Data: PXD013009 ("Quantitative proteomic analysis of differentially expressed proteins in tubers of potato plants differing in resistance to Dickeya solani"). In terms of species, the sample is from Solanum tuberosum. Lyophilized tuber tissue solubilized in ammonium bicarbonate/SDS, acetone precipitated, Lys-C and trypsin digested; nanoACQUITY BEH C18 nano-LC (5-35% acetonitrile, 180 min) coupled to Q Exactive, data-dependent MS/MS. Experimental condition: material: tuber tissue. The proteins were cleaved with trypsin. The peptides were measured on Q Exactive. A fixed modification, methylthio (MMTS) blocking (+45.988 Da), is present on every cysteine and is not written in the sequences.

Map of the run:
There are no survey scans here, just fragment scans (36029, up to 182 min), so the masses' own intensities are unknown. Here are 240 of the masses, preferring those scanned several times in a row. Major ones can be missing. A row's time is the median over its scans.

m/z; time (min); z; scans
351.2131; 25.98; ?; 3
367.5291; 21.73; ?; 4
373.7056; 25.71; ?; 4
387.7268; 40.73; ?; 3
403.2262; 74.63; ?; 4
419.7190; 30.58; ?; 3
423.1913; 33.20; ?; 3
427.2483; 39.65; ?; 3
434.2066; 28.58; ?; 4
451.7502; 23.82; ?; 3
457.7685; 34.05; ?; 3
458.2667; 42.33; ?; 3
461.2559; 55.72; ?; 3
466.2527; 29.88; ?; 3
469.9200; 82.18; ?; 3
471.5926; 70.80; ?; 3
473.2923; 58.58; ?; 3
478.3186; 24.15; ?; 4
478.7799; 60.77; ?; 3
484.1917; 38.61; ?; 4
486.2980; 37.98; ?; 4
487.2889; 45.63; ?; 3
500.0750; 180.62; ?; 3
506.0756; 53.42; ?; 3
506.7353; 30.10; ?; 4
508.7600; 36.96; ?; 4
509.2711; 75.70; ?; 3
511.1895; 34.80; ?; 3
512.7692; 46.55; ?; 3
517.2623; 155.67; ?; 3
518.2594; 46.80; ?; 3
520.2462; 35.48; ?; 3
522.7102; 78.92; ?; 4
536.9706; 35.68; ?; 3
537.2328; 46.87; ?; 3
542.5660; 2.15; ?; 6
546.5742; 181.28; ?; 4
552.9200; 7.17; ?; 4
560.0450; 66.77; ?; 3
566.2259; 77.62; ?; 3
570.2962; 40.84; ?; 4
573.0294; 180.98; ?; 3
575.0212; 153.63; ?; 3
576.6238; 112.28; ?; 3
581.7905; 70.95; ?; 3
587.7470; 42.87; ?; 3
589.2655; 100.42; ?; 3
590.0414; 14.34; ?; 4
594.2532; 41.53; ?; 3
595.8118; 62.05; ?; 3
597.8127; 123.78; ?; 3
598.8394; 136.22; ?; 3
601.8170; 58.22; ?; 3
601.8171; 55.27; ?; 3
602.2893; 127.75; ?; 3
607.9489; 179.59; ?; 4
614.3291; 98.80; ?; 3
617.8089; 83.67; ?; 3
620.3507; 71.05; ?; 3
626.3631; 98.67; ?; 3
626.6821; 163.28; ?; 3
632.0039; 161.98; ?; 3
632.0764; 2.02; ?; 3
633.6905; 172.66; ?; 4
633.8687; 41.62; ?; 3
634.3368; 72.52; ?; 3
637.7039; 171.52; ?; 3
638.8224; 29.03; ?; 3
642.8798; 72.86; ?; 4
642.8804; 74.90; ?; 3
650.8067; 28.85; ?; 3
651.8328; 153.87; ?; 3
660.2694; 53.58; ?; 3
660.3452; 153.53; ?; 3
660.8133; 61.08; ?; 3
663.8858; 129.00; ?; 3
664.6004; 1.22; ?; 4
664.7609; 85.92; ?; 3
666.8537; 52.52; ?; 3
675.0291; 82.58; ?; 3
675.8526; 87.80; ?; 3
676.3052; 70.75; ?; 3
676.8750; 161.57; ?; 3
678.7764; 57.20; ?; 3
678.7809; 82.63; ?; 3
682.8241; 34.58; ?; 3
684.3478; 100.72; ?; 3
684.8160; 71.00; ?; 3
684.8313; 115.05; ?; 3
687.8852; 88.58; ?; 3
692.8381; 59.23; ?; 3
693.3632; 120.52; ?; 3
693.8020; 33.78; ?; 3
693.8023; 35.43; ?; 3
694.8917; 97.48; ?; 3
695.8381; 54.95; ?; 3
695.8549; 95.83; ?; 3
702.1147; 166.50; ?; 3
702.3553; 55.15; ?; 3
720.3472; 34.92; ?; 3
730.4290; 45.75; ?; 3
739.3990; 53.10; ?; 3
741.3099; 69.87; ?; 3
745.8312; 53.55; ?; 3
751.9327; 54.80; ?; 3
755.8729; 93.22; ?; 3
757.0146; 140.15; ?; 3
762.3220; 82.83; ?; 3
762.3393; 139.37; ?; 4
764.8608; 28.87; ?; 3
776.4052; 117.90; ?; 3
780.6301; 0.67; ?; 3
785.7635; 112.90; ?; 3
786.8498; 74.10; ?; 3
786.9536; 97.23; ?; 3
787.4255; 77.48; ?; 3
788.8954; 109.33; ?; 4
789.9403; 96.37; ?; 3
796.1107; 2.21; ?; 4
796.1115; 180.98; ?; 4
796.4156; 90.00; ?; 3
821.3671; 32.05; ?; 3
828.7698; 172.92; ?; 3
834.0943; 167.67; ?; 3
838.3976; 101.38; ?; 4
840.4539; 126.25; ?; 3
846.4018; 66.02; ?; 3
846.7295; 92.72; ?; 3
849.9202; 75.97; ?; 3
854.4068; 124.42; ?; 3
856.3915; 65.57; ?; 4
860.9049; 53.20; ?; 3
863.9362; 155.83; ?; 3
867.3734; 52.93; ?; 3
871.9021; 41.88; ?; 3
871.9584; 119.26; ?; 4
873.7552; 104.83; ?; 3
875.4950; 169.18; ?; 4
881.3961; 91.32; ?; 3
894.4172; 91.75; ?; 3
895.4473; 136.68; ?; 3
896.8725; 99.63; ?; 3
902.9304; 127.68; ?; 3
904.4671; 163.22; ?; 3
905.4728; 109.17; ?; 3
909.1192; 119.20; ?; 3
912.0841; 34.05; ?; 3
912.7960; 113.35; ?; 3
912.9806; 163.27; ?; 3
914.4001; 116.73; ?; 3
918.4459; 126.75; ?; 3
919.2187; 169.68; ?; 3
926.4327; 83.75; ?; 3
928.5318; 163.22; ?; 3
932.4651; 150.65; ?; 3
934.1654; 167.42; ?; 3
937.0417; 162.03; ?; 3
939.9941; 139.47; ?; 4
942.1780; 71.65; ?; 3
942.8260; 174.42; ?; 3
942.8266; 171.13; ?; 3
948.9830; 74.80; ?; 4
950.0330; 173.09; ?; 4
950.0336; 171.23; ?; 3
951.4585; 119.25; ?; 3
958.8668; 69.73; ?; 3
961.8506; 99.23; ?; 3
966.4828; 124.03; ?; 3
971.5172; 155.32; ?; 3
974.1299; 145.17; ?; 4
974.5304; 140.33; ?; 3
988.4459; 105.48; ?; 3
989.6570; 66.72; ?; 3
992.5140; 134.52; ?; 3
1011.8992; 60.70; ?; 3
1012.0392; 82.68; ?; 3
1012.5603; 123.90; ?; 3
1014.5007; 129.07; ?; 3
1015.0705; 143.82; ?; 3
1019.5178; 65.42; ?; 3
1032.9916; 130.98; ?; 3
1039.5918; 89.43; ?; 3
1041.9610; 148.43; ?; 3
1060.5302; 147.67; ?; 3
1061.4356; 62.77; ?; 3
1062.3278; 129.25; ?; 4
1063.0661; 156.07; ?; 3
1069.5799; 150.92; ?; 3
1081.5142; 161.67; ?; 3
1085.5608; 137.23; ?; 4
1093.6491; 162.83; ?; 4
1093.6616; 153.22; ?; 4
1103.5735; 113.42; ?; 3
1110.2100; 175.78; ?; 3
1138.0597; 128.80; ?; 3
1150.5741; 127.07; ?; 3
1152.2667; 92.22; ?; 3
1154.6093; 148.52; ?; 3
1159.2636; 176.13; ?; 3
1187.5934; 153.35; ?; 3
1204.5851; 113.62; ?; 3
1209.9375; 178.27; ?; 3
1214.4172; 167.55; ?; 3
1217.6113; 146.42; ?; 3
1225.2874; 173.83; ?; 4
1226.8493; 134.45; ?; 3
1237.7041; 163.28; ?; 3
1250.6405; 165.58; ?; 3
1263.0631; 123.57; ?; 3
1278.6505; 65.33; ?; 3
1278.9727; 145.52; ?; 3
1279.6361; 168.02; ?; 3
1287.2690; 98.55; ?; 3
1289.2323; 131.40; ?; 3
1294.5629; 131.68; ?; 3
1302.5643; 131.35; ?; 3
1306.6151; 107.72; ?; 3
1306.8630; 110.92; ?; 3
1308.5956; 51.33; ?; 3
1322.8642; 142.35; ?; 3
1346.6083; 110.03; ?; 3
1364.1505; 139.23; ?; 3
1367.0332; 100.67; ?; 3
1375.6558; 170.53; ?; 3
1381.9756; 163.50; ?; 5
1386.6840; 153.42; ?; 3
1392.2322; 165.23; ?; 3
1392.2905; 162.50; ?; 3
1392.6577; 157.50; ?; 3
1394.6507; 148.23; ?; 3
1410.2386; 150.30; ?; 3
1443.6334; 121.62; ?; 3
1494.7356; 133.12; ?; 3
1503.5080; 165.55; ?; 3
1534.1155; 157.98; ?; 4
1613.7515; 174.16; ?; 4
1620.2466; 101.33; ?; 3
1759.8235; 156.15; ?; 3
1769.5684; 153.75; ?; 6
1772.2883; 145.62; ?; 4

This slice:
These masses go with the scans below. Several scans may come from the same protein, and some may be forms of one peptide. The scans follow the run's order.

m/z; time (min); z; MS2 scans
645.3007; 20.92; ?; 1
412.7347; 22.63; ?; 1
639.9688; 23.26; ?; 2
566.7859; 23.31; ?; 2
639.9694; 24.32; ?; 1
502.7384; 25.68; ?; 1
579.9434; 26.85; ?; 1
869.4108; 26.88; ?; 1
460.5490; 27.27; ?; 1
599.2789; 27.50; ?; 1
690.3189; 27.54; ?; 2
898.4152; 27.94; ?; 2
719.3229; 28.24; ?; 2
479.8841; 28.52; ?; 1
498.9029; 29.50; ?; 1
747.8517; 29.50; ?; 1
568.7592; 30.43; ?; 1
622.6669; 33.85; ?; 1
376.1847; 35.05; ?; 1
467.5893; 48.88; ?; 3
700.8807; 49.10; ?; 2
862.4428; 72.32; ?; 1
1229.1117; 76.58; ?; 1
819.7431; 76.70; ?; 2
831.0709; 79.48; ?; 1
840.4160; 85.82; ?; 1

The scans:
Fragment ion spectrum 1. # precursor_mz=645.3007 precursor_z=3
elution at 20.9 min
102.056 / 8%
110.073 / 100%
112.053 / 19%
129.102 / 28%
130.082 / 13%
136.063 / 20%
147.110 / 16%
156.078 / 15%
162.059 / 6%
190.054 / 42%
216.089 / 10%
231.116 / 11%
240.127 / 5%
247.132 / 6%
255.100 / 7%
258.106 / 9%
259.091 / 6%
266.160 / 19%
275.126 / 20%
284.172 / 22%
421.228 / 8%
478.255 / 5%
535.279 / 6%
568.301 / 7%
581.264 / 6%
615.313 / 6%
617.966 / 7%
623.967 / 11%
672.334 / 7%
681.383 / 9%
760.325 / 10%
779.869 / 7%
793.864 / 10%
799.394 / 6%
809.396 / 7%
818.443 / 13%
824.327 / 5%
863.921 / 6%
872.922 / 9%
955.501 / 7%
Top hit: [Acetyl]-M[Oxidation]EEEKHHHHLFHHK
Estimated confidence: 0.99
Annotated peaks: 147.110 = y(1) +K, 284.172 = y(2) +H, 421.228 = y(3) +H, 568.301 = y(4) +F, 681.383 = y(5) +L, 818.443 = y(6) +H, 955.501 = y(7) +H, 478.255 = y(7)²⁺, 615.313 = y(9)²⁺ +HH, 872.922 = y(13)²⁺, 190.054 = b(1) +[Acetyl]-M[Oxidation], 129.102 = y(1)-H2O, 266.160 = y(2)-H2O, 799.394 = y(12)-H2O²⁺, 863.921 = y(13)-H2O²⁺, 255.100 = b(2)-CH4SO, 824.327 = b(6)-H2O, 162.059 = a(1), 623.967 = p-CH4SO³⁺, 247.132 = int(HH-CO), 259.091 = int(EE), 275.126 = int(HH), 535.279 = int(HHLF), 102.056 = Imm-E, 110.073 = Imm-H

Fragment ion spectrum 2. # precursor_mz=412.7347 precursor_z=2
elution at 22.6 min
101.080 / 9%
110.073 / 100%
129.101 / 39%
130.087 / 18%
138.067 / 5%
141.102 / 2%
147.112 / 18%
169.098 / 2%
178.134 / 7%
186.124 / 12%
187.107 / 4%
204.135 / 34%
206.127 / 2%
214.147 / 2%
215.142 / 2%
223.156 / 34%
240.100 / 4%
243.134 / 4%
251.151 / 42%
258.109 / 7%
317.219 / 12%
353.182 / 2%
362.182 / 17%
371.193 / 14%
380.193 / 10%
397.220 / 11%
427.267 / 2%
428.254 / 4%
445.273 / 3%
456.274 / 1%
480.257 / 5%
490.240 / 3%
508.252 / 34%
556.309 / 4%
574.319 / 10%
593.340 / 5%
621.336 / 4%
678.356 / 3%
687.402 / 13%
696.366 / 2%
Top hit: HLEQIGK
Estimated confidence: 0.99
Annotated peaks: 147.112 = y(1) +K, 204.135 = y(2) +G, 317.219 = y(3) +I, 445.273 = y(4) +Q, 574.319 = y(5) +E, 687.402 = y(6) +L, 251.151 = b(2) +HL, 380.193 = b(3) +E, 508.252 = b(4) +Q, 621.336 = b(5) +I, 678.356 = b(6) +G, 129.101 = y(1)-H2O, 130.087 = y(1)-NH3, 186.124 = y(2)-H2O, 187.107 = y(2)-NH3, 427.267 = y(4)-H2O, 428.254 = y(4)-NH3, 556.309 = y(5)-H2O, 362.182 = b(3)-H2O, 490.240 = b(4)-H2O, 223.156 = a(2), 480.257 = a(4), 593.340 = a(5), 240.100 = int(EQ-H2O), 243.134 = int(LE), 258.109 = int(EQ), 353.182 = int(LEQ-H2O), 371.193 = int(LEQ), 110.073 = Imm-H

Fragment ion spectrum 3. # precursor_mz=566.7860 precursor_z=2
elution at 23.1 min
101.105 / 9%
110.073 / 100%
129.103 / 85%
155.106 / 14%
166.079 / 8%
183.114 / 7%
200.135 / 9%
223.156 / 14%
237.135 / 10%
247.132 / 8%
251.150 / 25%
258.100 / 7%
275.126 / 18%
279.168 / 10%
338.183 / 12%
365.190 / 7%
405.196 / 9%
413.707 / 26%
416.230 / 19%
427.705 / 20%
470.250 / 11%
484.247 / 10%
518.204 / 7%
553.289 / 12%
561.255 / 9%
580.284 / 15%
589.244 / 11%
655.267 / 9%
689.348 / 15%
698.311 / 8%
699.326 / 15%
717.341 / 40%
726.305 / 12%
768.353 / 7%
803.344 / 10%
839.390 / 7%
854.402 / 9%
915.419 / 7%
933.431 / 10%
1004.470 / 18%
Top hit: KAEGGHHHLF
Estimated confidence: 0.99
Annotated peaks: 279.168 = y(2) +LF, 416.230 = y(3) +H, 553.289 = y(4) +H, 933.431 = y(8), 1004.470 = y(9) +A, 580.284 = b(6), 717.341 = b(7) +H, 854.402 = b(8) +H, 427.705 = b(8)²⁺, 484.247 = b(9)²⁺ +L, 915.419 = y(8)-H2O, 183.114 = b(2)-NH3, 699.326 = b(7)-H2O, 689.348 = a(7), 223.156 = int(HL-CO), 247.132 = int(HH-CO), 251.150 = int(HL), 275.126 = int(HH), 110.073 = Imm-H

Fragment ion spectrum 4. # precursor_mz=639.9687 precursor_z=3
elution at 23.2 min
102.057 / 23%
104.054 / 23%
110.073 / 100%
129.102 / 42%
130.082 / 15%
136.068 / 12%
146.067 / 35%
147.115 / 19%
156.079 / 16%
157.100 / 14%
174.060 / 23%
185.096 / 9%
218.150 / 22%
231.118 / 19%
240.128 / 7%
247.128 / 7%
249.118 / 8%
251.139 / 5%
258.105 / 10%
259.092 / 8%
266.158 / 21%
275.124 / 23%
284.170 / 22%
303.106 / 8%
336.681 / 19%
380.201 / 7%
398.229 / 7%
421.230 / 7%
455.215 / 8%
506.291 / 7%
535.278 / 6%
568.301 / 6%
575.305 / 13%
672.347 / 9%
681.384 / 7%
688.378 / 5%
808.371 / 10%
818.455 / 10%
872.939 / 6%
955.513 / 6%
Compared with scan 1, this peptide measures about 16.00 Da lighter. Shared peaks include that scan's y(1), y(2), y(3), y(4), y(5), y(6), y(7) and y(13)²⁺. Moved by the same mass: that scan's b(1) to 174.060.
Top hit: [Acetyl]-MEEEKHHHHLFHHK
Estimated confidence: 0.99
Annotated peaks: 147.115 = y(1) +K, 284.170 = y(2) +H, 421.230 = y(3) +H, 568.301 = y(4) +F, 681.384 = y(5) +L, 818.455 = y(6) +H, 955.513 = y(7) +H, 872.939 = y(13)²⁺, 174.060 = b(1) +[Acetyl]-M, 303.106 = b(2) +E, 129.102 = y(1)-H2O, 146.067 = a(1), 102.057 = Imm-E, 104.054 = Imm-M, 110.073 = Imm-H

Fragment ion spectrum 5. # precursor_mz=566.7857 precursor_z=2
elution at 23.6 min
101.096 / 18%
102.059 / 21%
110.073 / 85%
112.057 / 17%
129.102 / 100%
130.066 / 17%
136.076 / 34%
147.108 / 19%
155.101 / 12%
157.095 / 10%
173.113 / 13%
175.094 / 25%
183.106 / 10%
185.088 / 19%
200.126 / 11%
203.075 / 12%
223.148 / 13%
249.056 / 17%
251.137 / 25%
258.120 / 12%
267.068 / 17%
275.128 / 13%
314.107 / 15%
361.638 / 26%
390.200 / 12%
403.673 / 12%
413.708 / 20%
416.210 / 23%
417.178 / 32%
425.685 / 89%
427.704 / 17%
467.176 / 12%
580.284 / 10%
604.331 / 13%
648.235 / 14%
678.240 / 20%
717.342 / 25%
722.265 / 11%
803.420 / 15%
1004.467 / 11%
The same precursor as scan 3. The peaks in common include that scan's b(6), b(7), b(8)²⁺ and y(9).
Top hit: KAEGGHHHLF
Estimated confidence: 0.90
Annotated peaks: 1004.467 = y(9), 580.284 = b(6), 717.342 = b(7) +H, 427.704 = b(8)²⁺ +H, 110.073 = Imm-H

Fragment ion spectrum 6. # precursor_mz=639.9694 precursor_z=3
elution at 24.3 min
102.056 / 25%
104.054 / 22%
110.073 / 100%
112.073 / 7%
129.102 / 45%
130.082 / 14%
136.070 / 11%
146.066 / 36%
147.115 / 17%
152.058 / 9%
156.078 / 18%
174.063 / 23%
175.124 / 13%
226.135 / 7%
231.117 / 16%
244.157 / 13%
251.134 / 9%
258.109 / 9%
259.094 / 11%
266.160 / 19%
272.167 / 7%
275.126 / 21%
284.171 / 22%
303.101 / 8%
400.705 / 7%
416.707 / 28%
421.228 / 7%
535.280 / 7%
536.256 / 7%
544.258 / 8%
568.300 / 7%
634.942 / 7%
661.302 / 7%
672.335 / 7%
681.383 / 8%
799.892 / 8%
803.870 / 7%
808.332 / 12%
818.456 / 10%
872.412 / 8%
Same precursor as scan 4. Recurring here: that scan's b(2), y(1), y(2), y(3), y(4), y(5) and y(6).
Top hit: [Acetyl]-MEEEKHHHHLFHHK
Estimated confidence: 0.99
Annotated peaks: 147.115 = y(1) +K, 284.171 = y(2) +H, 421.228 = y(3) +H, 568.300 = y(4) +F, 681.383 = y(5) +L, 818.456 = y(6) +H, 303.101 = b(2) +[Acetyl]-ME, 129.102 = y(1)-H2O, 266.160 = y(2)-H2O, 799.892 = y(12)-NH3²⁺, 808.332 = b(6)-H2O, 146.066 = a(1), 259.094 = int(EE), 275.126 = int(HH), 535.280 = int(HHLF), 102.056 = Imm-E, 104.054 = Imm-M, 110.073 = Imm-H

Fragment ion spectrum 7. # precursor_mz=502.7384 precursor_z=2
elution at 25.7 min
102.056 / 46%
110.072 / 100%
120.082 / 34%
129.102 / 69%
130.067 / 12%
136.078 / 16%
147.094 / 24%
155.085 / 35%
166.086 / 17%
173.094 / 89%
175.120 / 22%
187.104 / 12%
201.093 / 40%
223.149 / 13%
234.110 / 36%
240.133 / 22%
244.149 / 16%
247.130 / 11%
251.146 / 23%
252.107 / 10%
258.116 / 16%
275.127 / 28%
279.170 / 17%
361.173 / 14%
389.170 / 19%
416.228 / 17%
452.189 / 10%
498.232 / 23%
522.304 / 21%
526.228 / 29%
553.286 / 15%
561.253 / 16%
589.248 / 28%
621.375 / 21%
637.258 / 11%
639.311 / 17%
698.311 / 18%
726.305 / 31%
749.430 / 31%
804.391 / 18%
Against scan 3, the neutral mass is about 128.10 Da lighter. Recurring here: that scan's y(2), y(3) and y(4). Shifted by that mass: scan 3's b(6) to 452.189 (b(5) here), b(7) to 589.248 (b(6) here), b(8) to 726.305 (b(7) here).
Top hit: AEGGHHHLF
Estimated confidence: 0.98
Annotated peaks: 166.086 = y(1) +F, 279.170 = y(2) +L, 416.228 = y(3) +H, 553.286 = y(4) +H, 804.391 = y(7) +GGH, 452.189 = b(5), 589.248 = b(6) +H, 726.305 = b(7) +H, 173.094 = a(2), 561.253 = a(6), 698.311 = a(7), 252.107 = int(GGH), 389.170 = int(GGHH), 102.056 = Imm-E, 110.072 = Imm-H, 120.082 = Imm-F

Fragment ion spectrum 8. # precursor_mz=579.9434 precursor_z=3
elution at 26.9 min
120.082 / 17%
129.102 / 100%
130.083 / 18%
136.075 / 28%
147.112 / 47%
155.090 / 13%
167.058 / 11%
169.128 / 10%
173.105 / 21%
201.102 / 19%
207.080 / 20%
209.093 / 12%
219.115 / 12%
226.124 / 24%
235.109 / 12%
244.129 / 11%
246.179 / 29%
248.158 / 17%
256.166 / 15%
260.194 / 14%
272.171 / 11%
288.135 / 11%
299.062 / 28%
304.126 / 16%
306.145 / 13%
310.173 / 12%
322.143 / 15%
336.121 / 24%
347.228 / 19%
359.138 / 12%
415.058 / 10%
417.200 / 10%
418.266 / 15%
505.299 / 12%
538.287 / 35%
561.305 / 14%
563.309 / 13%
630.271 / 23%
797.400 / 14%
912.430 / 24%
Top hit: DKAEEGPVDYEKETK
Estimated confidence: 0.99
Annotated peaks: 147.112 = y(1) +K, 248.158 = y(2) +T, 505.299 = y(4) +KE, 797.400 = y(6) +YE, 912.430 = y(7) +D, 244.129 = b(2) +DK, 630.271 = b(6), 129.102 = y(1)-H2O, 136.075 = Imm-Y

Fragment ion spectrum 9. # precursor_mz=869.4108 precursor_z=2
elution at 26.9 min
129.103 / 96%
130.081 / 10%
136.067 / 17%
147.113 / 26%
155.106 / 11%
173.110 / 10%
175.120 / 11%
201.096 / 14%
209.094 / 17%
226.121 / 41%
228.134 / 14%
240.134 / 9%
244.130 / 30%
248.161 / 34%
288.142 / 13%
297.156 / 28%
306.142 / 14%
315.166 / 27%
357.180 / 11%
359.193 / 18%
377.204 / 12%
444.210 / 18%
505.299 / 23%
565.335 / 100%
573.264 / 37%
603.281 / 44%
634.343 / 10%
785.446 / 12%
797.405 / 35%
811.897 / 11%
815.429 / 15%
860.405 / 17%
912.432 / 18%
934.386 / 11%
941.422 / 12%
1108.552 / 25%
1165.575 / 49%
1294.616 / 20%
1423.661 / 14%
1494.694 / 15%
Same neutral mass as scan 8, in a different charge state and at about the same time. The peaks in common include scan 8's b(2), y(1), y(2), y(4), y(6) and y(7).
Top hit: DKAEEGPVDYEKETK
Estimated confidence: 0.99
Annotated peaks: 147.113 = y(1) +K, 248.161 = y(2) +T, 377.204 = y(3) +E, 505.299 = y(4) +K, 634.343 = y(5) +E, 797.405 = y(6) +Y, 912.432 = y(7) +D, 1108.552 = y(9) +PV, 1165.575 = y(10) +G, 1294.616 = y(11) +E, 1423.661 = y(12) +E, 1494.694 = y(13) +A, 811.897 = y(14)²⁺ +K, 244.130 = b(2) +DK, 315.166 = b(3) +A, 444.210 = b(4) +E, 941.422 = b(9), 129.103 = y(1)-H2O, 359.193 = y(3)-H2O, 226.121 = b(2)-H2O, 297.156 = b(3)-H2O, 860.405 = p-H2O²⁺

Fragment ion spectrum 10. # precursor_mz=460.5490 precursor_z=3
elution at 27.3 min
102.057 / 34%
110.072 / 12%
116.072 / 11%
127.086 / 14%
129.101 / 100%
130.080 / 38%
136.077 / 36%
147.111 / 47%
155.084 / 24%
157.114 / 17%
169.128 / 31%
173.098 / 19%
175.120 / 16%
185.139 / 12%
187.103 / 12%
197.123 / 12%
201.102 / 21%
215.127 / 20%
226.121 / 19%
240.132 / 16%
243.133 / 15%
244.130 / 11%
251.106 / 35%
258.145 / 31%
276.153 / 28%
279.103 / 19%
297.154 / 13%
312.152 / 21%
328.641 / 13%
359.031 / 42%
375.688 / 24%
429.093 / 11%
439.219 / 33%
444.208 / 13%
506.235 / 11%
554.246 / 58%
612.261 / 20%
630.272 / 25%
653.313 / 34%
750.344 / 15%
Compared with scan 9, this peptide measures about 358.18 Da lighter. Recurring here: scan 9's b(2), b(4) and y(1). Shifted by that mass: scan 9's y(5) to 276.153 (y(2) here), y(6) to 439.219 (y(3) here), y(7) to 554.246 (y(4) here).
Top hit: DKAEEGPVDYEK
Estimated confidence: 0.99
Annotated peaks: 147.111 = y(1) +K, 276.153 = y(2) +E, 439.219 = y(3) +Y, 554.246 = y(4) +D, 653.313 = y(5) +V, 375.688 = y(6)²⁺ +P, 244.130 = b(2) +DK, 444.208 = b(4) +AE, 630.272 = b(6) +EG, 129.101 = y(1)-H2O, 258.145 = y(2)-H2O, 226.121 = b(2)-H2O, 297.154 = b(3)-H2O, 612.261 = b(6)-H2O, 136.077 = Imm-Y

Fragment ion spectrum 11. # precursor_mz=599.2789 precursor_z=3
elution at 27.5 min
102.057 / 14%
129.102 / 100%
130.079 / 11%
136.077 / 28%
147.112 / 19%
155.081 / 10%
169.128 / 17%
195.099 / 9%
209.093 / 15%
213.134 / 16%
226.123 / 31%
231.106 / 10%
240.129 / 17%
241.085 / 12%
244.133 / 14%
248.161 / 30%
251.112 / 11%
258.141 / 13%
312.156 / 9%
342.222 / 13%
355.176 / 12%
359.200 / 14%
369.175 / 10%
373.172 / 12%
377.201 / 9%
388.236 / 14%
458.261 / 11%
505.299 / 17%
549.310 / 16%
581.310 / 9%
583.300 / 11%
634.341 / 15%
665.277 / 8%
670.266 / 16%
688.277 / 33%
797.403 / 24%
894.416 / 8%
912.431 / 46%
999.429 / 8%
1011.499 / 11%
Top hit: DKEEEGPVDYEKETK
Estimated confidence: 0.99
Annotated peaks: 147.112 = y(1) +K, 248.161 = y(2) +T, 377.201 = y(3) +E, 505.299 = y(4) +K, 634.341 = y(5) +E, 797.403 = y(6) +Y, 912.431 = y(7) +D, 1011.499 = y(8) +V, 373.172 = b(3) +DKE, 688.277 = b(6) +EEG, 999.429 = b(9) +PVD, 129.102 = y(1)-H2O, 894.416 = y(7)-H2O, 670.266 = b(6)-H2O, 155.081 = int(GP), 312.156 = int(PVD), 369.175 = int(GPVD), 136.077 = Imm-Y

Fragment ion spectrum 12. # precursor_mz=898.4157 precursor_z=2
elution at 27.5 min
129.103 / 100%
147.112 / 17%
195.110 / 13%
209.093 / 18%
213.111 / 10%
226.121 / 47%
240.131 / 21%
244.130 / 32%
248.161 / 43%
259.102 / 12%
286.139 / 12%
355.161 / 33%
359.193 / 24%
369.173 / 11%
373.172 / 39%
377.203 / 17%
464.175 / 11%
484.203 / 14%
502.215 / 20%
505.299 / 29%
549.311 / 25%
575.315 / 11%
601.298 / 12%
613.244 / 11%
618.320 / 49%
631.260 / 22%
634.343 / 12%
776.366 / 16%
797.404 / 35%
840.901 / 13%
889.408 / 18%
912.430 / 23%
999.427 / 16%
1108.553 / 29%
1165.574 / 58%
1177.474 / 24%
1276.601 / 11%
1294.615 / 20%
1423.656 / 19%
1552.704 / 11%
Same neutral mass as scan 11, in a different charge state and at about the same time. The peaks in common include scan 11's b(9), y(1), y(2), y(3), y(4), y(5), y(6) and y(7).
Top hit: DKEEEGPVDYEKETK
Estimated confidence: 0.99
Annotated peaks: 147.112 = y(1) +K, 248.161 = y(2) +T, 377.203 = y(3) +E, 505.299 = y(4) +K, 634.343 = y(5) +E, 797.404 = y(6) +Y, 912.430 = y(7) +D, 1108.553 = y(9) +PV, 1165.574 = y(10) +G, 1294.615 = y(11) +E, 1423.656 = y(12) +E, 1552.704 = y(13) +E, 840.901 = y(14)²⁺ +K, 244.130 = b(2) +DK, 373.172 = b(3) +E, 502.215 = b(4) +E, 631.260 = b(5) +E, 999.427 = b(9), 129.103 = y(1)-H2O, 359.193 = y(3)-H2O, 1276.601 = y(11)-H2O, 226.121 = b(2)-H2O, 355.161 = b(3)-H2O, 484.203 = b(4)-H2O, 613.244 = b(5)-H2O, 889.408 = p-H2O²⁺

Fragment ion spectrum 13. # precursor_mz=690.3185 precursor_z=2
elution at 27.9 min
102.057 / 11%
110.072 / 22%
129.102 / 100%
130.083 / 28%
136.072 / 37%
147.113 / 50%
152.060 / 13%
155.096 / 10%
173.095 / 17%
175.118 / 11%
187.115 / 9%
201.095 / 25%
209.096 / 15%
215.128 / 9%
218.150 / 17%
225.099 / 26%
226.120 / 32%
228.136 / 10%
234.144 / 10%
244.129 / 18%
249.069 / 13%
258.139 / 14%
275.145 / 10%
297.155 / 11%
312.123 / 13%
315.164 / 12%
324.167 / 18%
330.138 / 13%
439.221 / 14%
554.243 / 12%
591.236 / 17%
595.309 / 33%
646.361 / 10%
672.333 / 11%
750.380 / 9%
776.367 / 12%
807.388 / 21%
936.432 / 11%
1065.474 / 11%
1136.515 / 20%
Same neutral mass as scan 10, at another charge. The peaks in common include scan 10's b(2), y(1), y(3) and y(4).
Top hit: DKAEEGPVDYEK
Estimated confidence: 0.99
Annotated peaks: 147.113 = y(1) +K, 439.221 = y(3) +YE, 554.243 = y(4) +D, 807.388 = y(7) +GPV, 936.432 = y(8) +E, 1065.474 = y(9) +E, 1136.515 = y(10) +A, 244.129 = b(2) +DK, 315.164 = b(3) +A, 129.102 = y(1)-H2O, 226.120 = b(2)-H2O, 297.155 = b(3)-H2O

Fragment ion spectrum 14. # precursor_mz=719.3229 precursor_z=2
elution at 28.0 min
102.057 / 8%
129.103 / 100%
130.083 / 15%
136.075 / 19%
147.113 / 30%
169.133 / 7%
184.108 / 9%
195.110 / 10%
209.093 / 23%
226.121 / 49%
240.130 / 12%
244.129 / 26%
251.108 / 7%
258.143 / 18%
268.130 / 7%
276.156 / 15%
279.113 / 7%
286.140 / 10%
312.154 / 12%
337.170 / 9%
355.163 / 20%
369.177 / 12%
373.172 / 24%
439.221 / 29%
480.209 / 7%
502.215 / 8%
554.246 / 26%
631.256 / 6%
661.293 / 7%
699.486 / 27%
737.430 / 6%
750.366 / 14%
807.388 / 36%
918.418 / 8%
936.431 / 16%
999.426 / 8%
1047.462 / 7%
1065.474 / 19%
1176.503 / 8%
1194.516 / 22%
Relative to scan 11, this peptide measures about 358.18 Da lighter. The peaks in common include that scan's b(3), b(9) and y(1). Shifted by that mass: scan 11's y(5) to 276.156 (y(2) here), y(6) to 439.221 (y(3) here), y(7) to 554.246 (y(4) here).
Top hit: DKEEEGPVDYEK
Estimated confidence: 0.99
Annotated peaks: 147.113 = y(1) +K, 276.156 = y(2) +E, 439.221 = y(3) +Y, 554.246 = y(4) +D, 750.366 = y(6) +PV, 807.388 = y(7) +G, 936.431 = y(8) +E, 1065.474 = y(9) +E, 1194.516 = y(10) +E, 244.129 = b(2) +DK, 373.172 = b(3) +E, 502.215 = b(4) +E, 631.256 = b(5) +E, 999.426 = b(9), 129.103 = y(1)-H2O, 258.143 = y(2)-H2O, 918.418 = y(8)-H2O, 1047.462 = y(9)-H2O, 1176.503 = y(10)-H2O, 226.121 = b(2)-H2O, 355.163 = b(3)-H2O, 312.154 = int(PVD), 369.177 = int(GPVD), 136.075 = Imm-Y

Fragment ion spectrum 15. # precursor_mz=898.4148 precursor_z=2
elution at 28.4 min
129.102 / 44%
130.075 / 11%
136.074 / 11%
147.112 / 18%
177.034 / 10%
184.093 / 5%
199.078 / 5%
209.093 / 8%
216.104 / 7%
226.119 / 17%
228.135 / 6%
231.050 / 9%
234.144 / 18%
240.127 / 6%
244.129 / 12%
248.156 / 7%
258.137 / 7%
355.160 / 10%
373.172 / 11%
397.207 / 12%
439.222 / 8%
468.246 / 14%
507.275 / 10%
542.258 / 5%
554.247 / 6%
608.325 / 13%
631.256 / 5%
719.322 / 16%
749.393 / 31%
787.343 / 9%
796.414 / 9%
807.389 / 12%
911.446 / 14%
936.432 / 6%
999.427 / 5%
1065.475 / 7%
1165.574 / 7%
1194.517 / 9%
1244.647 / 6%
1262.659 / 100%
Same neutral mass as scan 11, in a different charge state. The peaks in common include scan 11's b(3), b(9) and y(1).
Top hit: DKEEEGPVDYEKETK
Estimated confidence: 0.90
Annotated peaks: 147.112 = y(1) +K, 1165.574 = y(10), 244.129 = b(2) +DK, 373.172 = b(3) +E, 631.256 = b(5) +EE, 999.427 = b(9), 129.102 = y(1)-H2O, 226.119 = b(2)-H2O, 355.160 = b(3)-H2O, 136.074 = Imm-Y

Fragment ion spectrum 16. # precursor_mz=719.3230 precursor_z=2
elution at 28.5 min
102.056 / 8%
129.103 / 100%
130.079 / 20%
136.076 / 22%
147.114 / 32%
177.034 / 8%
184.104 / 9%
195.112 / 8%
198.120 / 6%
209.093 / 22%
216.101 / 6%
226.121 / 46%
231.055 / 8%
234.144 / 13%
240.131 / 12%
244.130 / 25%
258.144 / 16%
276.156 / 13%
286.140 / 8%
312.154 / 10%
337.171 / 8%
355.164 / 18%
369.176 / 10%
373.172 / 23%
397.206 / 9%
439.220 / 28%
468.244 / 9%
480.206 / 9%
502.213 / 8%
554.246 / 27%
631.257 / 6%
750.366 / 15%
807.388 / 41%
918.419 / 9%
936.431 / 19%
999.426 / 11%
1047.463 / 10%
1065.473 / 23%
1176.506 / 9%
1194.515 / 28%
The same precursor as scan 14. Recurring here: that scan's y(2), y(3), y(4), y(6), y(7), y(8), y(9) and y(10).
Top hit: DKEEEGPVDYEK
Estimated confidence: 0.99
Annotated peaks: 147.114 = y(1) +K, 276.156 = y(2) +E, 439.220 = y(3) +Y, 554.246 = y(4) +D, 750.366 = y(6) +PV, 807.388 = y(7) +G, 936.431 = y(8) +E, 1065.473 = y(9) +E, 1194.515 = y(10) +E, 244.130 = b(2) +DK, 373.172 = b(3) +E, 502.213 = b(4) +E, 631.257 = b(5) +E, 999.426 = b(9), 129.103 = y(1)-H2O, 258.144 = y(2)-H2O, 918.419 = y(8)-H2O, 1047.463 = y(9)-H2O, 1176.506 = y(10)-H2O, 226.121 = b(2)-H2O, 355.164 = b(3)-H2O, 312.154 = int(PVD), 369.176 = int(GPVD), 102.056 = Imm-E, 136.076 = Imm-Y

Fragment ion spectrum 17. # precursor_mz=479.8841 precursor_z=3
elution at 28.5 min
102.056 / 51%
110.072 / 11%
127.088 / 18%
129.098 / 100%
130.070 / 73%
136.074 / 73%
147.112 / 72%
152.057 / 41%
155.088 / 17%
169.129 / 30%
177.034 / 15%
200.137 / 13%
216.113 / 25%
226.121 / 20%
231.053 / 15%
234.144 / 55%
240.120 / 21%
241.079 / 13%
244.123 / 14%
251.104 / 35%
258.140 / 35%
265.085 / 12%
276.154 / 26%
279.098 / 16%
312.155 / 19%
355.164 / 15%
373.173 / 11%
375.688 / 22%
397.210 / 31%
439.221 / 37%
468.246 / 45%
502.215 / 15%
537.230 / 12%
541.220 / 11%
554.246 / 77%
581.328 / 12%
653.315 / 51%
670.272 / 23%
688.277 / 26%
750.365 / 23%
Same neutral mass as scan 14, at another charge. Shared peaks include scan 14's b(3), b(4), y(1), y(2), y(3), y(4) and y(6).
Top hit: DKEEEGPVDYEK
Estimated confidence: 0.99
Annotated peaks: 147.112 = y(1) +K, 276.154 = y(2) +E, 439.221 = y(3) +Y, 554.246 = y(4) +D, 653.315 = y(5) +V, 750.365 = y(6) +P, 375.688 = y(6)²⁺, 373.173 = b(3) +DKE, 502.215 = b(4) +E, 688.277 = b(6) +EG, 258.140 = y(2)-H2O, 130.070 = y(2)-NH3²⁺, 226.121 = b(2)-H2O, 355.164 = b(3)-H2O, 670.272 = b(6)-H2O, 251.104 = int(DY-CO), 279.098 = int(DY), 312.155 = int(PVD), 102.056 = Imm-E, 136.074 = Imm-Y

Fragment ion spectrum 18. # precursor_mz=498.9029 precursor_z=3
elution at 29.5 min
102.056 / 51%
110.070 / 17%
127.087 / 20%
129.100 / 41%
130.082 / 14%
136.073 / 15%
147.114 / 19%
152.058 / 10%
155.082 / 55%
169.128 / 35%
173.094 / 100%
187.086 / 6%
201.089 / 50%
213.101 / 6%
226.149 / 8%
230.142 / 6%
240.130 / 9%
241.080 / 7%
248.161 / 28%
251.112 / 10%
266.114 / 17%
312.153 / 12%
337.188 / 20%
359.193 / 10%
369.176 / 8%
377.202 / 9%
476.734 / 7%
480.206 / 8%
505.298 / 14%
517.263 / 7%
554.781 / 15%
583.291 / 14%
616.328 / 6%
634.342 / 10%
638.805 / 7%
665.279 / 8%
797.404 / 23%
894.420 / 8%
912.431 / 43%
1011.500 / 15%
Compared with scan 9, the neutral mass is about 243.12 Da lighter. The peaks in common include that scan's y(1), y(2), y(3), y(4), y(5), y(6) and y(7). Moved by the same mass: scan 9's b(4) to 201.089 (b(2) here).
Top hit: AEEGPVDYEKETK
Estimated confidence: 0.99
Annotated peaks: 147.114 = y(1) +K, 248.161 = y(2) +T, 377.202 = y(3) +E, 505.298 = y(4) +K, 634.342 = y(5) +E, 797.404 = y(6) +Y, 912.431 = y(7) +D, 1011.500 = y(8) +V, 554.781 = y(9)²⁺ +P, 583.291 = y(10)²⁺ +G, 201.089 = b(2) +AE, 359.193 = y(3)-H2O, 616.328 = y(5)-H2O, 894.420 = y(7)-H2O, 638.805 = y(11)-H2O²⁺, 173.094 = a(2), 127.087 = int(GP-CO), 155.082 = int(GP), 312.153 = int(PVD), 369.176 = int(GPVD), 102.056 = Imm-E, 136.073 = Imm-Y

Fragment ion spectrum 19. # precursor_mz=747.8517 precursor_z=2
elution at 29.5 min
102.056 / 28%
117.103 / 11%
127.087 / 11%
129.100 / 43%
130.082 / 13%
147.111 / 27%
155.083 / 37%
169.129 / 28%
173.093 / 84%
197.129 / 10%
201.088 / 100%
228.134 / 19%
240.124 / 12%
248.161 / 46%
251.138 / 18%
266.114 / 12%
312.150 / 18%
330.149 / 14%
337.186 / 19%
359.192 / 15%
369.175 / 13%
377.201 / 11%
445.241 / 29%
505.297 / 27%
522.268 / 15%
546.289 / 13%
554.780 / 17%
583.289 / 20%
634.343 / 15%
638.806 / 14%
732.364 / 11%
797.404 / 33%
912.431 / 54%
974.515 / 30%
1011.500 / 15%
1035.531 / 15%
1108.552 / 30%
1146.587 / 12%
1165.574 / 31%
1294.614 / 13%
The same neutral mass as scan 18, at another charge and at about the same time. The peaks in common include that scan's y(3), y(4), y(5), y(6), y(7), y(8), y(9)²⁺ and y(10)²⁺.
Top hit: AEEGPVDYEKETK
Estimated confidence: 0.99
Annotated peaks: 147.111 = y(1) +K, 248.161 = y(2) +T, 377.201 = y(3) +E, 505.297 = y(4) +K, 634.343 = y(5) +E, 797.404 = y(6) +Y, 912.431 = y(7) +D, 1011.500 = y(8) +V, 1108.552 = y(9) +P, 554.780 = y(9)²⁺, 1165.574 = y(10) +G, 583.289 = y(10)²⁺, 1294.614 = y(11) +E, 201.088 = b(2) +AE, 359.192 = y(3)-H2O, 638.806 = y(11)-H2O²⁺, 173.093 = a(2), 127.087 = int(GP-CO), 155.083 = int(GP), 197.129 = int(PV), 369.175 = int(GPVD), 102.056 = Imm-E

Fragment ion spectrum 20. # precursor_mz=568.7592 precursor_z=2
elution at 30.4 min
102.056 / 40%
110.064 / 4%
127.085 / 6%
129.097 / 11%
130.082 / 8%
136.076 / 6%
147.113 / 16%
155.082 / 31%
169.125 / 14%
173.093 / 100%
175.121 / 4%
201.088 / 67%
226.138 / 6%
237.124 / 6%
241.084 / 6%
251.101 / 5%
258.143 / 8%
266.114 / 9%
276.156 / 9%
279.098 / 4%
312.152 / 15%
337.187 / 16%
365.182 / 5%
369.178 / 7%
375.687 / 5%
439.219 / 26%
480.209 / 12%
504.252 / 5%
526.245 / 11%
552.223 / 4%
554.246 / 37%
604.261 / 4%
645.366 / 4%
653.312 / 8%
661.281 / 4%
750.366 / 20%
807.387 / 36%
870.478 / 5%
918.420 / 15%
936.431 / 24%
Compared with scan 13, this peptide measures about 243.12 Da lighter. Recurring here: that scan's y(1), y(3), y(4), y(7) and y(8).
Top hit: AEEGPVDYEK
Estimated confidence: 0.99
Annotated peaks: 147.113 = y(1) +K, 276.156 = y(2) +E, 439.219 = y(3) +Y, 554.246 = y(4) +D, 653.312 = y(5) +V, 750.366 = y(6) +P, 375.687 = y(6)²⁺, 807.387 = y(7) +G, 936.431 = y(8) +E, 201.088 = b(2) +AE, 258.143 = y(2)-H2O, 918.420 = y(8)-H2O, 173.093 = a(2), 127.085 = int(GP-CO), 155.082 = int(GP), 251.101 = int(DY-CO), 279.098 = int(DY), 369.178 = int(GPVD), 604.261 = int(PVDYE), 102.056 = Imm-E, 136.076 = Imm-Y

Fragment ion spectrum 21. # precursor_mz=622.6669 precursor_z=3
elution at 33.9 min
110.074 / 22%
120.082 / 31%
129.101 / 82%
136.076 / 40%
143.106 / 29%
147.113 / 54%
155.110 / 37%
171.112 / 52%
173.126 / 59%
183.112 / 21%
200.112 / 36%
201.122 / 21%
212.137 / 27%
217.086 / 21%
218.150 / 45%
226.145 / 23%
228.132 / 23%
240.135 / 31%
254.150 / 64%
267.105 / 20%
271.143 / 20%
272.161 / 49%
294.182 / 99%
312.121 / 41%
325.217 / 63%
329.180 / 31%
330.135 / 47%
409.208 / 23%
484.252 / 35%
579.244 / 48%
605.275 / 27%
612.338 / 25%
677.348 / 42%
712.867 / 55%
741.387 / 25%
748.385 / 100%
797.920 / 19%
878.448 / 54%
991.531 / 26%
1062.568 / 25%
Top hit: LGTVAAGAYALHEKHEAK
Estimated confidence: 0.99
Annotated peaks: 147.113 = y(1) +K, 218.150 = y(2) +A, 484.252 = y(4) +HE, 741.387 = y(6) +EK, 878.448 = y(7) +H, 991.531 = y(8) +L, 1062.568 = y(9) +A, 677.348 = y(12)²⁺ +GAY, 712.867 = y(13)²⁺ +A, 748.385 = y(14)²⁺ +A, 797.920 = y(15)²⁺ +V, 171.112 = b(2) +LG, 272.161 = b(3) +T, 129.101 = y(1)-H2O, 201.122 = y(2)-NH3, 329.180 = y(3)-H2O, 254.150 = b(3)-H2O, 110.074 = Imm-H, 136.076 = Imm-Y

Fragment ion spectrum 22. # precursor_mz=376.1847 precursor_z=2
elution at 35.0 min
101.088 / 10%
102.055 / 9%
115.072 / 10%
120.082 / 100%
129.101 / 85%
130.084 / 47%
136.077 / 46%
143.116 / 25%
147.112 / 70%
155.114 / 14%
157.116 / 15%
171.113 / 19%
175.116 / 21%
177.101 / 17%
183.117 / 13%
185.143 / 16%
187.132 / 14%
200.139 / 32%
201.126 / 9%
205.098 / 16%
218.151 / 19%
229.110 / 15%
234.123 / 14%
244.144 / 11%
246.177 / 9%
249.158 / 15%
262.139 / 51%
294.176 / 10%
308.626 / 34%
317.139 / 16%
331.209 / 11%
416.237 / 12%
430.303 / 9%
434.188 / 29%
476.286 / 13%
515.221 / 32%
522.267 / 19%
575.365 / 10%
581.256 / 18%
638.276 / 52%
Top hit: LGFGDDK
Estimated confidence: 0.98
Annotated peaks: 147.112 = y(1) +K, 262.139 = y(2) +D, 434.188 = y(4) +GD, 581.256 = y(5) +F, 638.276 = y(6) +G, 171.113 = b(2) +LG, 129.101 = y(1)-H2O, 130.084 = y(1)-NH3, 143.116 = a(2), 177.101 = int(GF-CO), 205.098 = int(GF), 120.082 = Imm-F

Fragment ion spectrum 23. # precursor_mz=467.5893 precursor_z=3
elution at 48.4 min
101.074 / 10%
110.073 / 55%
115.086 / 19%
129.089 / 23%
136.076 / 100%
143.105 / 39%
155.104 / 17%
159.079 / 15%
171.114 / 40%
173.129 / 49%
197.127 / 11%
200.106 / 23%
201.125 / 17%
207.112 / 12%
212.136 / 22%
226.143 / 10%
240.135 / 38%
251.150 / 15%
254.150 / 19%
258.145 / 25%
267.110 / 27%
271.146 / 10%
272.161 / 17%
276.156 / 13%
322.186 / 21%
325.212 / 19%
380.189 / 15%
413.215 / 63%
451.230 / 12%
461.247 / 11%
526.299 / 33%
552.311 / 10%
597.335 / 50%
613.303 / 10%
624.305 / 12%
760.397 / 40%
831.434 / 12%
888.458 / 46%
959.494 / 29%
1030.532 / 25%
Relative to scan 21, the neutral mass is about 465.23 Da lighter. Recurring here: that scan's b(2) and b(3). Shifted by that mass: that scan's y(6) to 276.156 (y(2) here), y(7) to 413.215 (y(3) here), y(8) to 526.299 (y(4) here), y(9) to 597.335 (y(5) here).
Top hit: LGTVAAGAYALHEK
Estimated confidence: 0.99
Annotated peaks: 276.156 = y(2) +EK, 413.215 = y(3) +H, 207.112 = y(3)²⁺, 526.299 = y(4) +L, 597.335 = y(5) +A, 760.397 = y(6) +Y, 831.434 = y(7) +A, 888.458 = y(8) +G, 959.494 = y(9) +A, 1030.532 = y(10) +A, 171.114 = b(2) +LG, 272.161 = b(3) +T, 258.145 = y(2)-H2O, 254.150 = b(3)-H2O, 552.311 = b(7)-H2O, 173.129 = int(TV-CO), 201.125 = int(TV), 251.150 = int(LH), 267.110 = int(HE), 322.186 = int(ALH), 451.230 = int(ALHE), 110.073 = Imm-H, 136.076 = Imm-Y

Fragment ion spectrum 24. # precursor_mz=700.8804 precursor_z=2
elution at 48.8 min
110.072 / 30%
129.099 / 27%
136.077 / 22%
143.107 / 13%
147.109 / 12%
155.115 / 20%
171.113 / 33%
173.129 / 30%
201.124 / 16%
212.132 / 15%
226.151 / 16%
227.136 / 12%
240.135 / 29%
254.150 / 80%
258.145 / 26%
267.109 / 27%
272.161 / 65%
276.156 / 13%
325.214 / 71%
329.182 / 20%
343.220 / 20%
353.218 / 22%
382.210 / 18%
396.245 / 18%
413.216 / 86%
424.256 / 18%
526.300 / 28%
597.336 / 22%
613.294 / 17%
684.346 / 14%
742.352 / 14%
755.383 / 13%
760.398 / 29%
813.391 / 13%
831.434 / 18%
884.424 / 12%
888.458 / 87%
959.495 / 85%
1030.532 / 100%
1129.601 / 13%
Same neutral mass as scan 23, in a different charge state and at about the same time. Recurring here: that scan's y(3), y(4), y(5), y(6), y(7), y(8), y(9) and y(10).
Top hit: LGTVAAGAYALHEK
Estimated confidence: 0.99
Annotated peaks: 276.156 = y(2) +EK, 413.216 = y(3) +H, 526.300 = y(4) +L, 597.336 = y(5) +A, 760.398 = y(6) +Y, 831.434 = y(7) +A, 888.458 = y(8) +G, 959.495 = y(9) +A, 1030.532 = y(10) +A, 1129.601 = y(11) +V, 171.113 = b(2) +LG, 272.161 = b(3) +T, 258.145 = y(2)-H2O, 254.150 = b(3)-H2O, 353.218 = b(4)-H2O, 424.256 = b(5)-H2O, 173.129 = int(TV-CO), 201.124 = int(TV), 267.109 = int(HE), 329.182 = int(GTVA), 110.072 = Imm-H, 136.077 = Imm-Y

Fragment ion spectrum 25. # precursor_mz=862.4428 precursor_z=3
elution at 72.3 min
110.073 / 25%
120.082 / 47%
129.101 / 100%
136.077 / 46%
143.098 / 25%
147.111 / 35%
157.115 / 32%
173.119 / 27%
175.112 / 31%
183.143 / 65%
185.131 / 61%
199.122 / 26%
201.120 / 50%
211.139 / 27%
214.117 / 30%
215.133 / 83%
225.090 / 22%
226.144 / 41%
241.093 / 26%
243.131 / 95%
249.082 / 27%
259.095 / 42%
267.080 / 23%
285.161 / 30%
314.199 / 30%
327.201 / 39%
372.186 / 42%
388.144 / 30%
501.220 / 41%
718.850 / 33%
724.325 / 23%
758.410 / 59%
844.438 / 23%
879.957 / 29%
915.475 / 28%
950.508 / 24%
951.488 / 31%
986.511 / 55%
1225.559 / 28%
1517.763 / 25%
Top hit: IEEEIAAAAAVGAGGFALHEHHEKK
Estimated confidence: 0.90
Annotated peaks: 147.111 = y(1) +K, 1517.763 = y(14), 844.438 = y(16)²⁺ +AV, 879.957 = y(17)²⁺ +A, 915.475 = y(18)²⁺ +A, 986.511 = y(20)²⁺ +AA, 243.131 = b(2) +IE, 501.220 = b(4) +EE, 129.101 = y(1)-H2O, 951.488 = b(10)-H2O, 214.117 = int(AAA), 327.201 = int(IAAA), 110.073 = Imm-H, 120.082 = Imm-F

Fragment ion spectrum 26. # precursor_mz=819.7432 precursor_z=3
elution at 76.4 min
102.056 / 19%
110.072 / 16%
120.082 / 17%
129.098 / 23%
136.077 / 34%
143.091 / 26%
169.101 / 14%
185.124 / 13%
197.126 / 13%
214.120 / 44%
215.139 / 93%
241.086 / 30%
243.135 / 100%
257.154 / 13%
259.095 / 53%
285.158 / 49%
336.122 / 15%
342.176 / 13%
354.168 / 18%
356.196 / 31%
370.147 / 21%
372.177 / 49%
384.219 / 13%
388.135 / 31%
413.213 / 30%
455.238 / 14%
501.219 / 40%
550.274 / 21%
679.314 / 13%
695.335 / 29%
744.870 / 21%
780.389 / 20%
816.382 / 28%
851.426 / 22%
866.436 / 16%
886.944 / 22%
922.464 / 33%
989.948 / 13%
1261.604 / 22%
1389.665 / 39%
Compared with scan 25, the neutral mass is about 128.10 Da lighter. Shared peaks include scan 25's b(2) and b(4). Shifted by that mass, divided by the ion's charge: scan 25's y(14) to 1389.665 (y(13) here), y(16)²⁺ to 780.389 (y(15)²⁺ here), y(18)²⁺ to 851.426 (y(17)²⁺ here), y(20)²⁺ to 922.464 (y(19)²⁺ here).
Top hit: IEEEIAAAAAVGAGGFALHEHHEK
Estimated confidence: 0.99
Annotated peaks: 413.213 = y(3) +HEK, 550.274 = y(4) +H, 679.314 = y(5) +E, 816.382 = y(6) +H, 1261.604 = y(11), 1389.665 = y(13) +GA, 695.335 = y(13)²⁺, 744.870 = y(14)²⁺ +V, 780.389 = y(15)²⁺ +A, 851.426 = y(17)²⁺ +AA, 886.944 = y(18)²⁺ +A, 922.464 = y(19)²⁺ +A, 243.135 = b(2) +IE, 372.177 = b(3) +E, 501.219 = b(4) +E, 354.168 = b(3)-H2O, 215.139 = a(2), 214.120 = int(AAA), 259.095 = int(EE), 285.158 = int(AAAA), 388.135 = int(EEE), 102.056 = Imm-E, 110.072 = Imm-H, 120.082 = Imm-F

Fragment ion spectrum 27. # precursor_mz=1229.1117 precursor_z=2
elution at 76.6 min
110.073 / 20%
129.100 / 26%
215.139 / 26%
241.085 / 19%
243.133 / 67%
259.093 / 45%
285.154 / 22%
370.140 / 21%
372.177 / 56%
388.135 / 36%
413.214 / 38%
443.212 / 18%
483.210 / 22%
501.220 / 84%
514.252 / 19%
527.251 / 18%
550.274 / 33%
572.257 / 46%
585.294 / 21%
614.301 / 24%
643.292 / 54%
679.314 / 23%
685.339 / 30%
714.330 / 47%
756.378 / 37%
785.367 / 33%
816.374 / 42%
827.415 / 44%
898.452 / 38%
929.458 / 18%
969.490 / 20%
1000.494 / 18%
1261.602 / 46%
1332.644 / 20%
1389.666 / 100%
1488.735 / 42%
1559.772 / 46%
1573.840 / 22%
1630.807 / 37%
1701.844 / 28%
Same neutral mass as scan 26, at another charge and at about the same time. The peaks in common include scan 26's b(3), b(4), y(3), y(4), y(5), y(6), y(11) and y(13).
Top hit: IEEEIAAAAAVGAGGFALHEHHEK
Estimated confidence: 0.99
Annotated peaks: 413.214 = y(3) +HEK, 550.274 = y(4) +H, 679.314 = y(5) +E, 816.374 = y(6) +H, 929.458 = y(7) +L, 1000.494 = y(8) +A, 1261.602 = y(11) +GGF, 1332.644 = y(12) +A, 1389.666 = y(13) +G, 1488.735 = y(14) +V, 1559.772 = y(15) +A, 1630.807 = y(16) +A, 1701.844 = y(17) +A, 243.133 = b(2) +IE, 372.177 = b(3) +E, 501.220 = b(4) +E, 614.301 = b(5) +I, 685.339 = b(6) +A, 756.378 = b(7) +A, 827.415 = b(8) +A, 898.452 = b(9) +A, 969.490 = b(10) +A, 483.210 = b(4)-H2O, 215.139 = a(2), 259.093 = int(EE), 285.154 = int(AAAA), 388.135 = int(EEE), 443.212 = int(EEIA), 110.073 = Imm-H

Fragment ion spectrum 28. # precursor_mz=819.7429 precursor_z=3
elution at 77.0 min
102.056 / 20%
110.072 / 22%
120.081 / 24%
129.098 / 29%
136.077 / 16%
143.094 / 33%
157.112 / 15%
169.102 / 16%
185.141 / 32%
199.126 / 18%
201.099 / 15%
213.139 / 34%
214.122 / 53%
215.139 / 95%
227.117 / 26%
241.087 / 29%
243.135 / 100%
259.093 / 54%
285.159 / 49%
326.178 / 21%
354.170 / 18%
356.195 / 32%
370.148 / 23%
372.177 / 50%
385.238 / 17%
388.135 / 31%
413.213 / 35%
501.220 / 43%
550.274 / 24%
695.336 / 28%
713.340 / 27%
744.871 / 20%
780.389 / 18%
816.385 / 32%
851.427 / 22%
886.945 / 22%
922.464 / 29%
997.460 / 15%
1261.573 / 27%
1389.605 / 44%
Same precursor as scan 26. Recurring here: scan 26's y(3), y(4), y(13)²⁺, y(14)²⁺, y(15)²⁺, y(17)²⁺, y(18)²⁺ and y(19)²⁺.
Top hit: IEEEIAAAAAVGAGGFALHEHHEK
Estimated confidence: 0.99
Annotated peaks: 413.213 = y(3) +HEK, 550.274 = y(4) +H, 695.336 = y(13)²⁺, 744.871 = y(14)²⁺ +V, 780.389 = y(15)²⁺ +A, 851.427 = y(17)²⁺ +AA, 886.945 = y(18)²⁺ +A, 922.464 = y(19)²⁺ +A, 243.135 = b(2) +IE, 372.177 = b(3) +E, 501.220 = b(4) +E, 354.170 = b(3)-H2O, 215.139 = a(2), 259.093 = int(EE), 388.135 = int(EEE), 102.056 = Imm-E, 110.072 = Imm-H, 120.081 = Imm-F

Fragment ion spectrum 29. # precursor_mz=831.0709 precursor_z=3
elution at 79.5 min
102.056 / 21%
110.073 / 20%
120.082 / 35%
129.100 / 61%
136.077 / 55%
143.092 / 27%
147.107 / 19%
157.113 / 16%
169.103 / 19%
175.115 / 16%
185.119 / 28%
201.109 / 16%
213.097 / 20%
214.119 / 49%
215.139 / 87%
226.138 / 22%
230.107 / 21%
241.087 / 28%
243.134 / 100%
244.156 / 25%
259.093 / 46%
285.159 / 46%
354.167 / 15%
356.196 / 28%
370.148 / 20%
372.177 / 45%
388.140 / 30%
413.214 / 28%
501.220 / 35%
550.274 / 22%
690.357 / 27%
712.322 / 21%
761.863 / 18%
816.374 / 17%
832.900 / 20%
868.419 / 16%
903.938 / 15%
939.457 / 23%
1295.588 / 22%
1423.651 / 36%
Top hit: IEEEIAAAAAVGAGGFAFHEHHEK
Estimated confidence: 0.99
Annotated peaks: 413.214 = y(3) +HEK, 550.274 = y(4) +H, 816.374 = y(6) +HE, 1295.588 = y(11), 1423.651 = y(13) +GA, 761.863 = y(14)²⁺ +V, 832.900 = y(16)²⁺ +AA, 868.419 = y(17)²⁺ +A, 903.938 = y(18)²⁺ +A, 939.457 = y(19)²⁺ +A, 243.134 = b(2) +IE, 372.177 = b(3) +E, 501.220 = b(4) +E, 354.167 = b(3)-H2O, 215.139 = a(2), 214.119 = int(AAA), 259.093 = int(EE), 102.056 = Imm-E, 110.073 = Imm-H, 120.082 = Imm-F

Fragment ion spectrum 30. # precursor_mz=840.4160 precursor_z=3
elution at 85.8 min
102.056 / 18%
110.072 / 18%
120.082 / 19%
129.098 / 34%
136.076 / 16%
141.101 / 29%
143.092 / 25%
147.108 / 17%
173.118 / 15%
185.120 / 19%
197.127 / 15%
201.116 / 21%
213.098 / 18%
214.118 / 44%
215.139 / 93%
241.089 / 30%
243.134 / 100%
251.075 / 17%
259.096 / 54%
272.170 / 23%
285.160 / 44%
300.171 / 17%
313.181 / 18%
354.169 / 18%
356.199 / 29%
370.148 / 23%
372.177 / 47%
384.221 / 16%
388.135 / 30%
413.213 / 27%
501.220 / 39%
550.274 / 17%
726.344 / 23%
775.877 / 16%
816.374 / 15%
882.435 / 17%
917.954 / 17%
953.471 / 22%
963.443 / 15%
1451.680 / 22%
Top hit: IEEEIAAAAAVGAGGFVFHEHHEK
Estimated confidence: 0.99
Annotated peaks: 413.213 = y(3) +HEK, 550.274 = y(4) +H, 816.374 = y(6) +HE, 963.443 = y(7) +F, 1451.680 = y(13), 726.344 = y(13)²⁺, 775.877 = y(14)²⁺ +V, 882.435 = y(17)²⁺ +AAA, 917.954 = y(18)²⁺ +A, 953.471 = y(19)²⁺ +A, 243.134 = b(2) +IE, 372.177 = b(3) +E, 501.220 = b(4) +E, 354.169 = b(3)-H2O, 215.139 = a(2), 214.118 = int(AAA), 388.135 = int(EEE), 102.056 = Imm-E, 110.072 = Imm-H, 120.082 = Imm-F

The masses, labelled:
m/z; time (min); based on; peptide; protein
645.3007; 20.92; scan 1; [Acetyl]-M[Oxidation]EEEKHHHHLFHHK; Ci21A protein (M1A8I6)
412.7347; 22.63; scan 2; HLEQIGK; Ci21A protein (M1A8I6)
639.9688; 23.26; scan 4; [Acetyl]-MEEEKHHHHLFHHK; Ci21A protein (M1A8I6)
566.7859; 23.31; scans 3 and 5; KAEGGHHHLF; Ci21A protein (M1A8I6)
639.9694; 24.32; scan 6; [Acetyl]-MEEEKHHHHLFHHK; Ci21A protein (M1A8I6)
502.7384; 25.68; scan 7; AEGGHHHLF; Ci21A protein (M1A8I6)
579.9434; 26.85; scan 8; DKAEEGPVDYEKETK; Ci21A protein (M1A8I6)
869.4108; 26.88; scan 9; DKAEEGPVDYEKETK; Ci21A protein (M1A8I6)
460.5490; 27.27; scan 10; DKAEEGPVDYEK; Ci21A protein (M1A8I6)
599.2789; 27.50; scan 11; DKEEEGPVDYEKETK; a variant or close relative of Ci21A protein (M1A8I6)
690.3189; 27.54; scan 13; DKAEEGPVDYEK; Ci21A protein (M1A8I6)
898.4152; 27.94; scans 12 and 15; DKEEEGPVDYEKETK; a variant or close relative of Ci21A protein (M1A8I6)
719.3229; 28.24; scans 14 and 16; DKEEEGPVDYEK; a variant or close relative of Ci21A protein (M1A8I6)
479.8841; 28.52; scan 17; DKEEEGPVDYEK; a variant or close relative of Ci21A protein (M1A8I6)
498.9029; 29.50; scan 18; AEEGPVDYEKETK; Ci21A protein (M1A8I6)
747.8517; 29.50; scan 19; AEEGPVDYEKETK; Ci21A protein (M1A8I6)
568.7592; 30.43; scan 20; AEEGPVDYEK; Ci21A protein (M1A8I6)
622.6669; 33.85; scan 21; LGTVAAGAYALHEKHEAK; Ci21A protein (M1A8I6)
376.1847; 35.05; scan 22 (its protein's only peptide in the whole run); LGFGDDK; RCC1-like domain-containing protein (A0ABQ7VSC4) (rests on one peptide)
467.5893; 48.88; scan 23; LGTVAAGAYALHEK; Ci21A protein (M1A8I6)
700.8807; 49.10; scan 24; LGTVAAGAYALHEK; Ci21A protein (M1A8I6)
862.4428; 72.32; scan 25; IEEEIAAAAAVGAGGFALHEHHEKK; Ci21A protein (M1A8I6)
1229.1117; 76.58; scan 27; IEEEIAAAAAVGAGGFALHEHHEK; Ci21A protein (M1A8I6)
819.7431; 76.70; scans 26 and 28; IEEEIAAAAAVGAGGFALHEHHEK; Ci21A protein (M1A8I6)
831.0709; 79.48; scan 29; IEEEIAAAAAVGAGGFAFHEHHEK; a variant or close relative of Ci21A protein (M1A8I6)
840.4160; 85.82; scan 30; IEEEIAAAAAVGAGGFVFHEHHEK; a variant or close relative of Ci21A protein (M1A8I6)

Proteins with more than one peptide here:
- Scans 1, 2, 3, 4, 5, 6, 7, 8, 9, 10, 11, 12, 13, 14, 15, 16, 17, 18, 19, 20, 21, 23, 24, 25, 26, 27, 28, 29 and 30: 16 peptides of Ci21A protein (M1A8I6) or of its close relatives.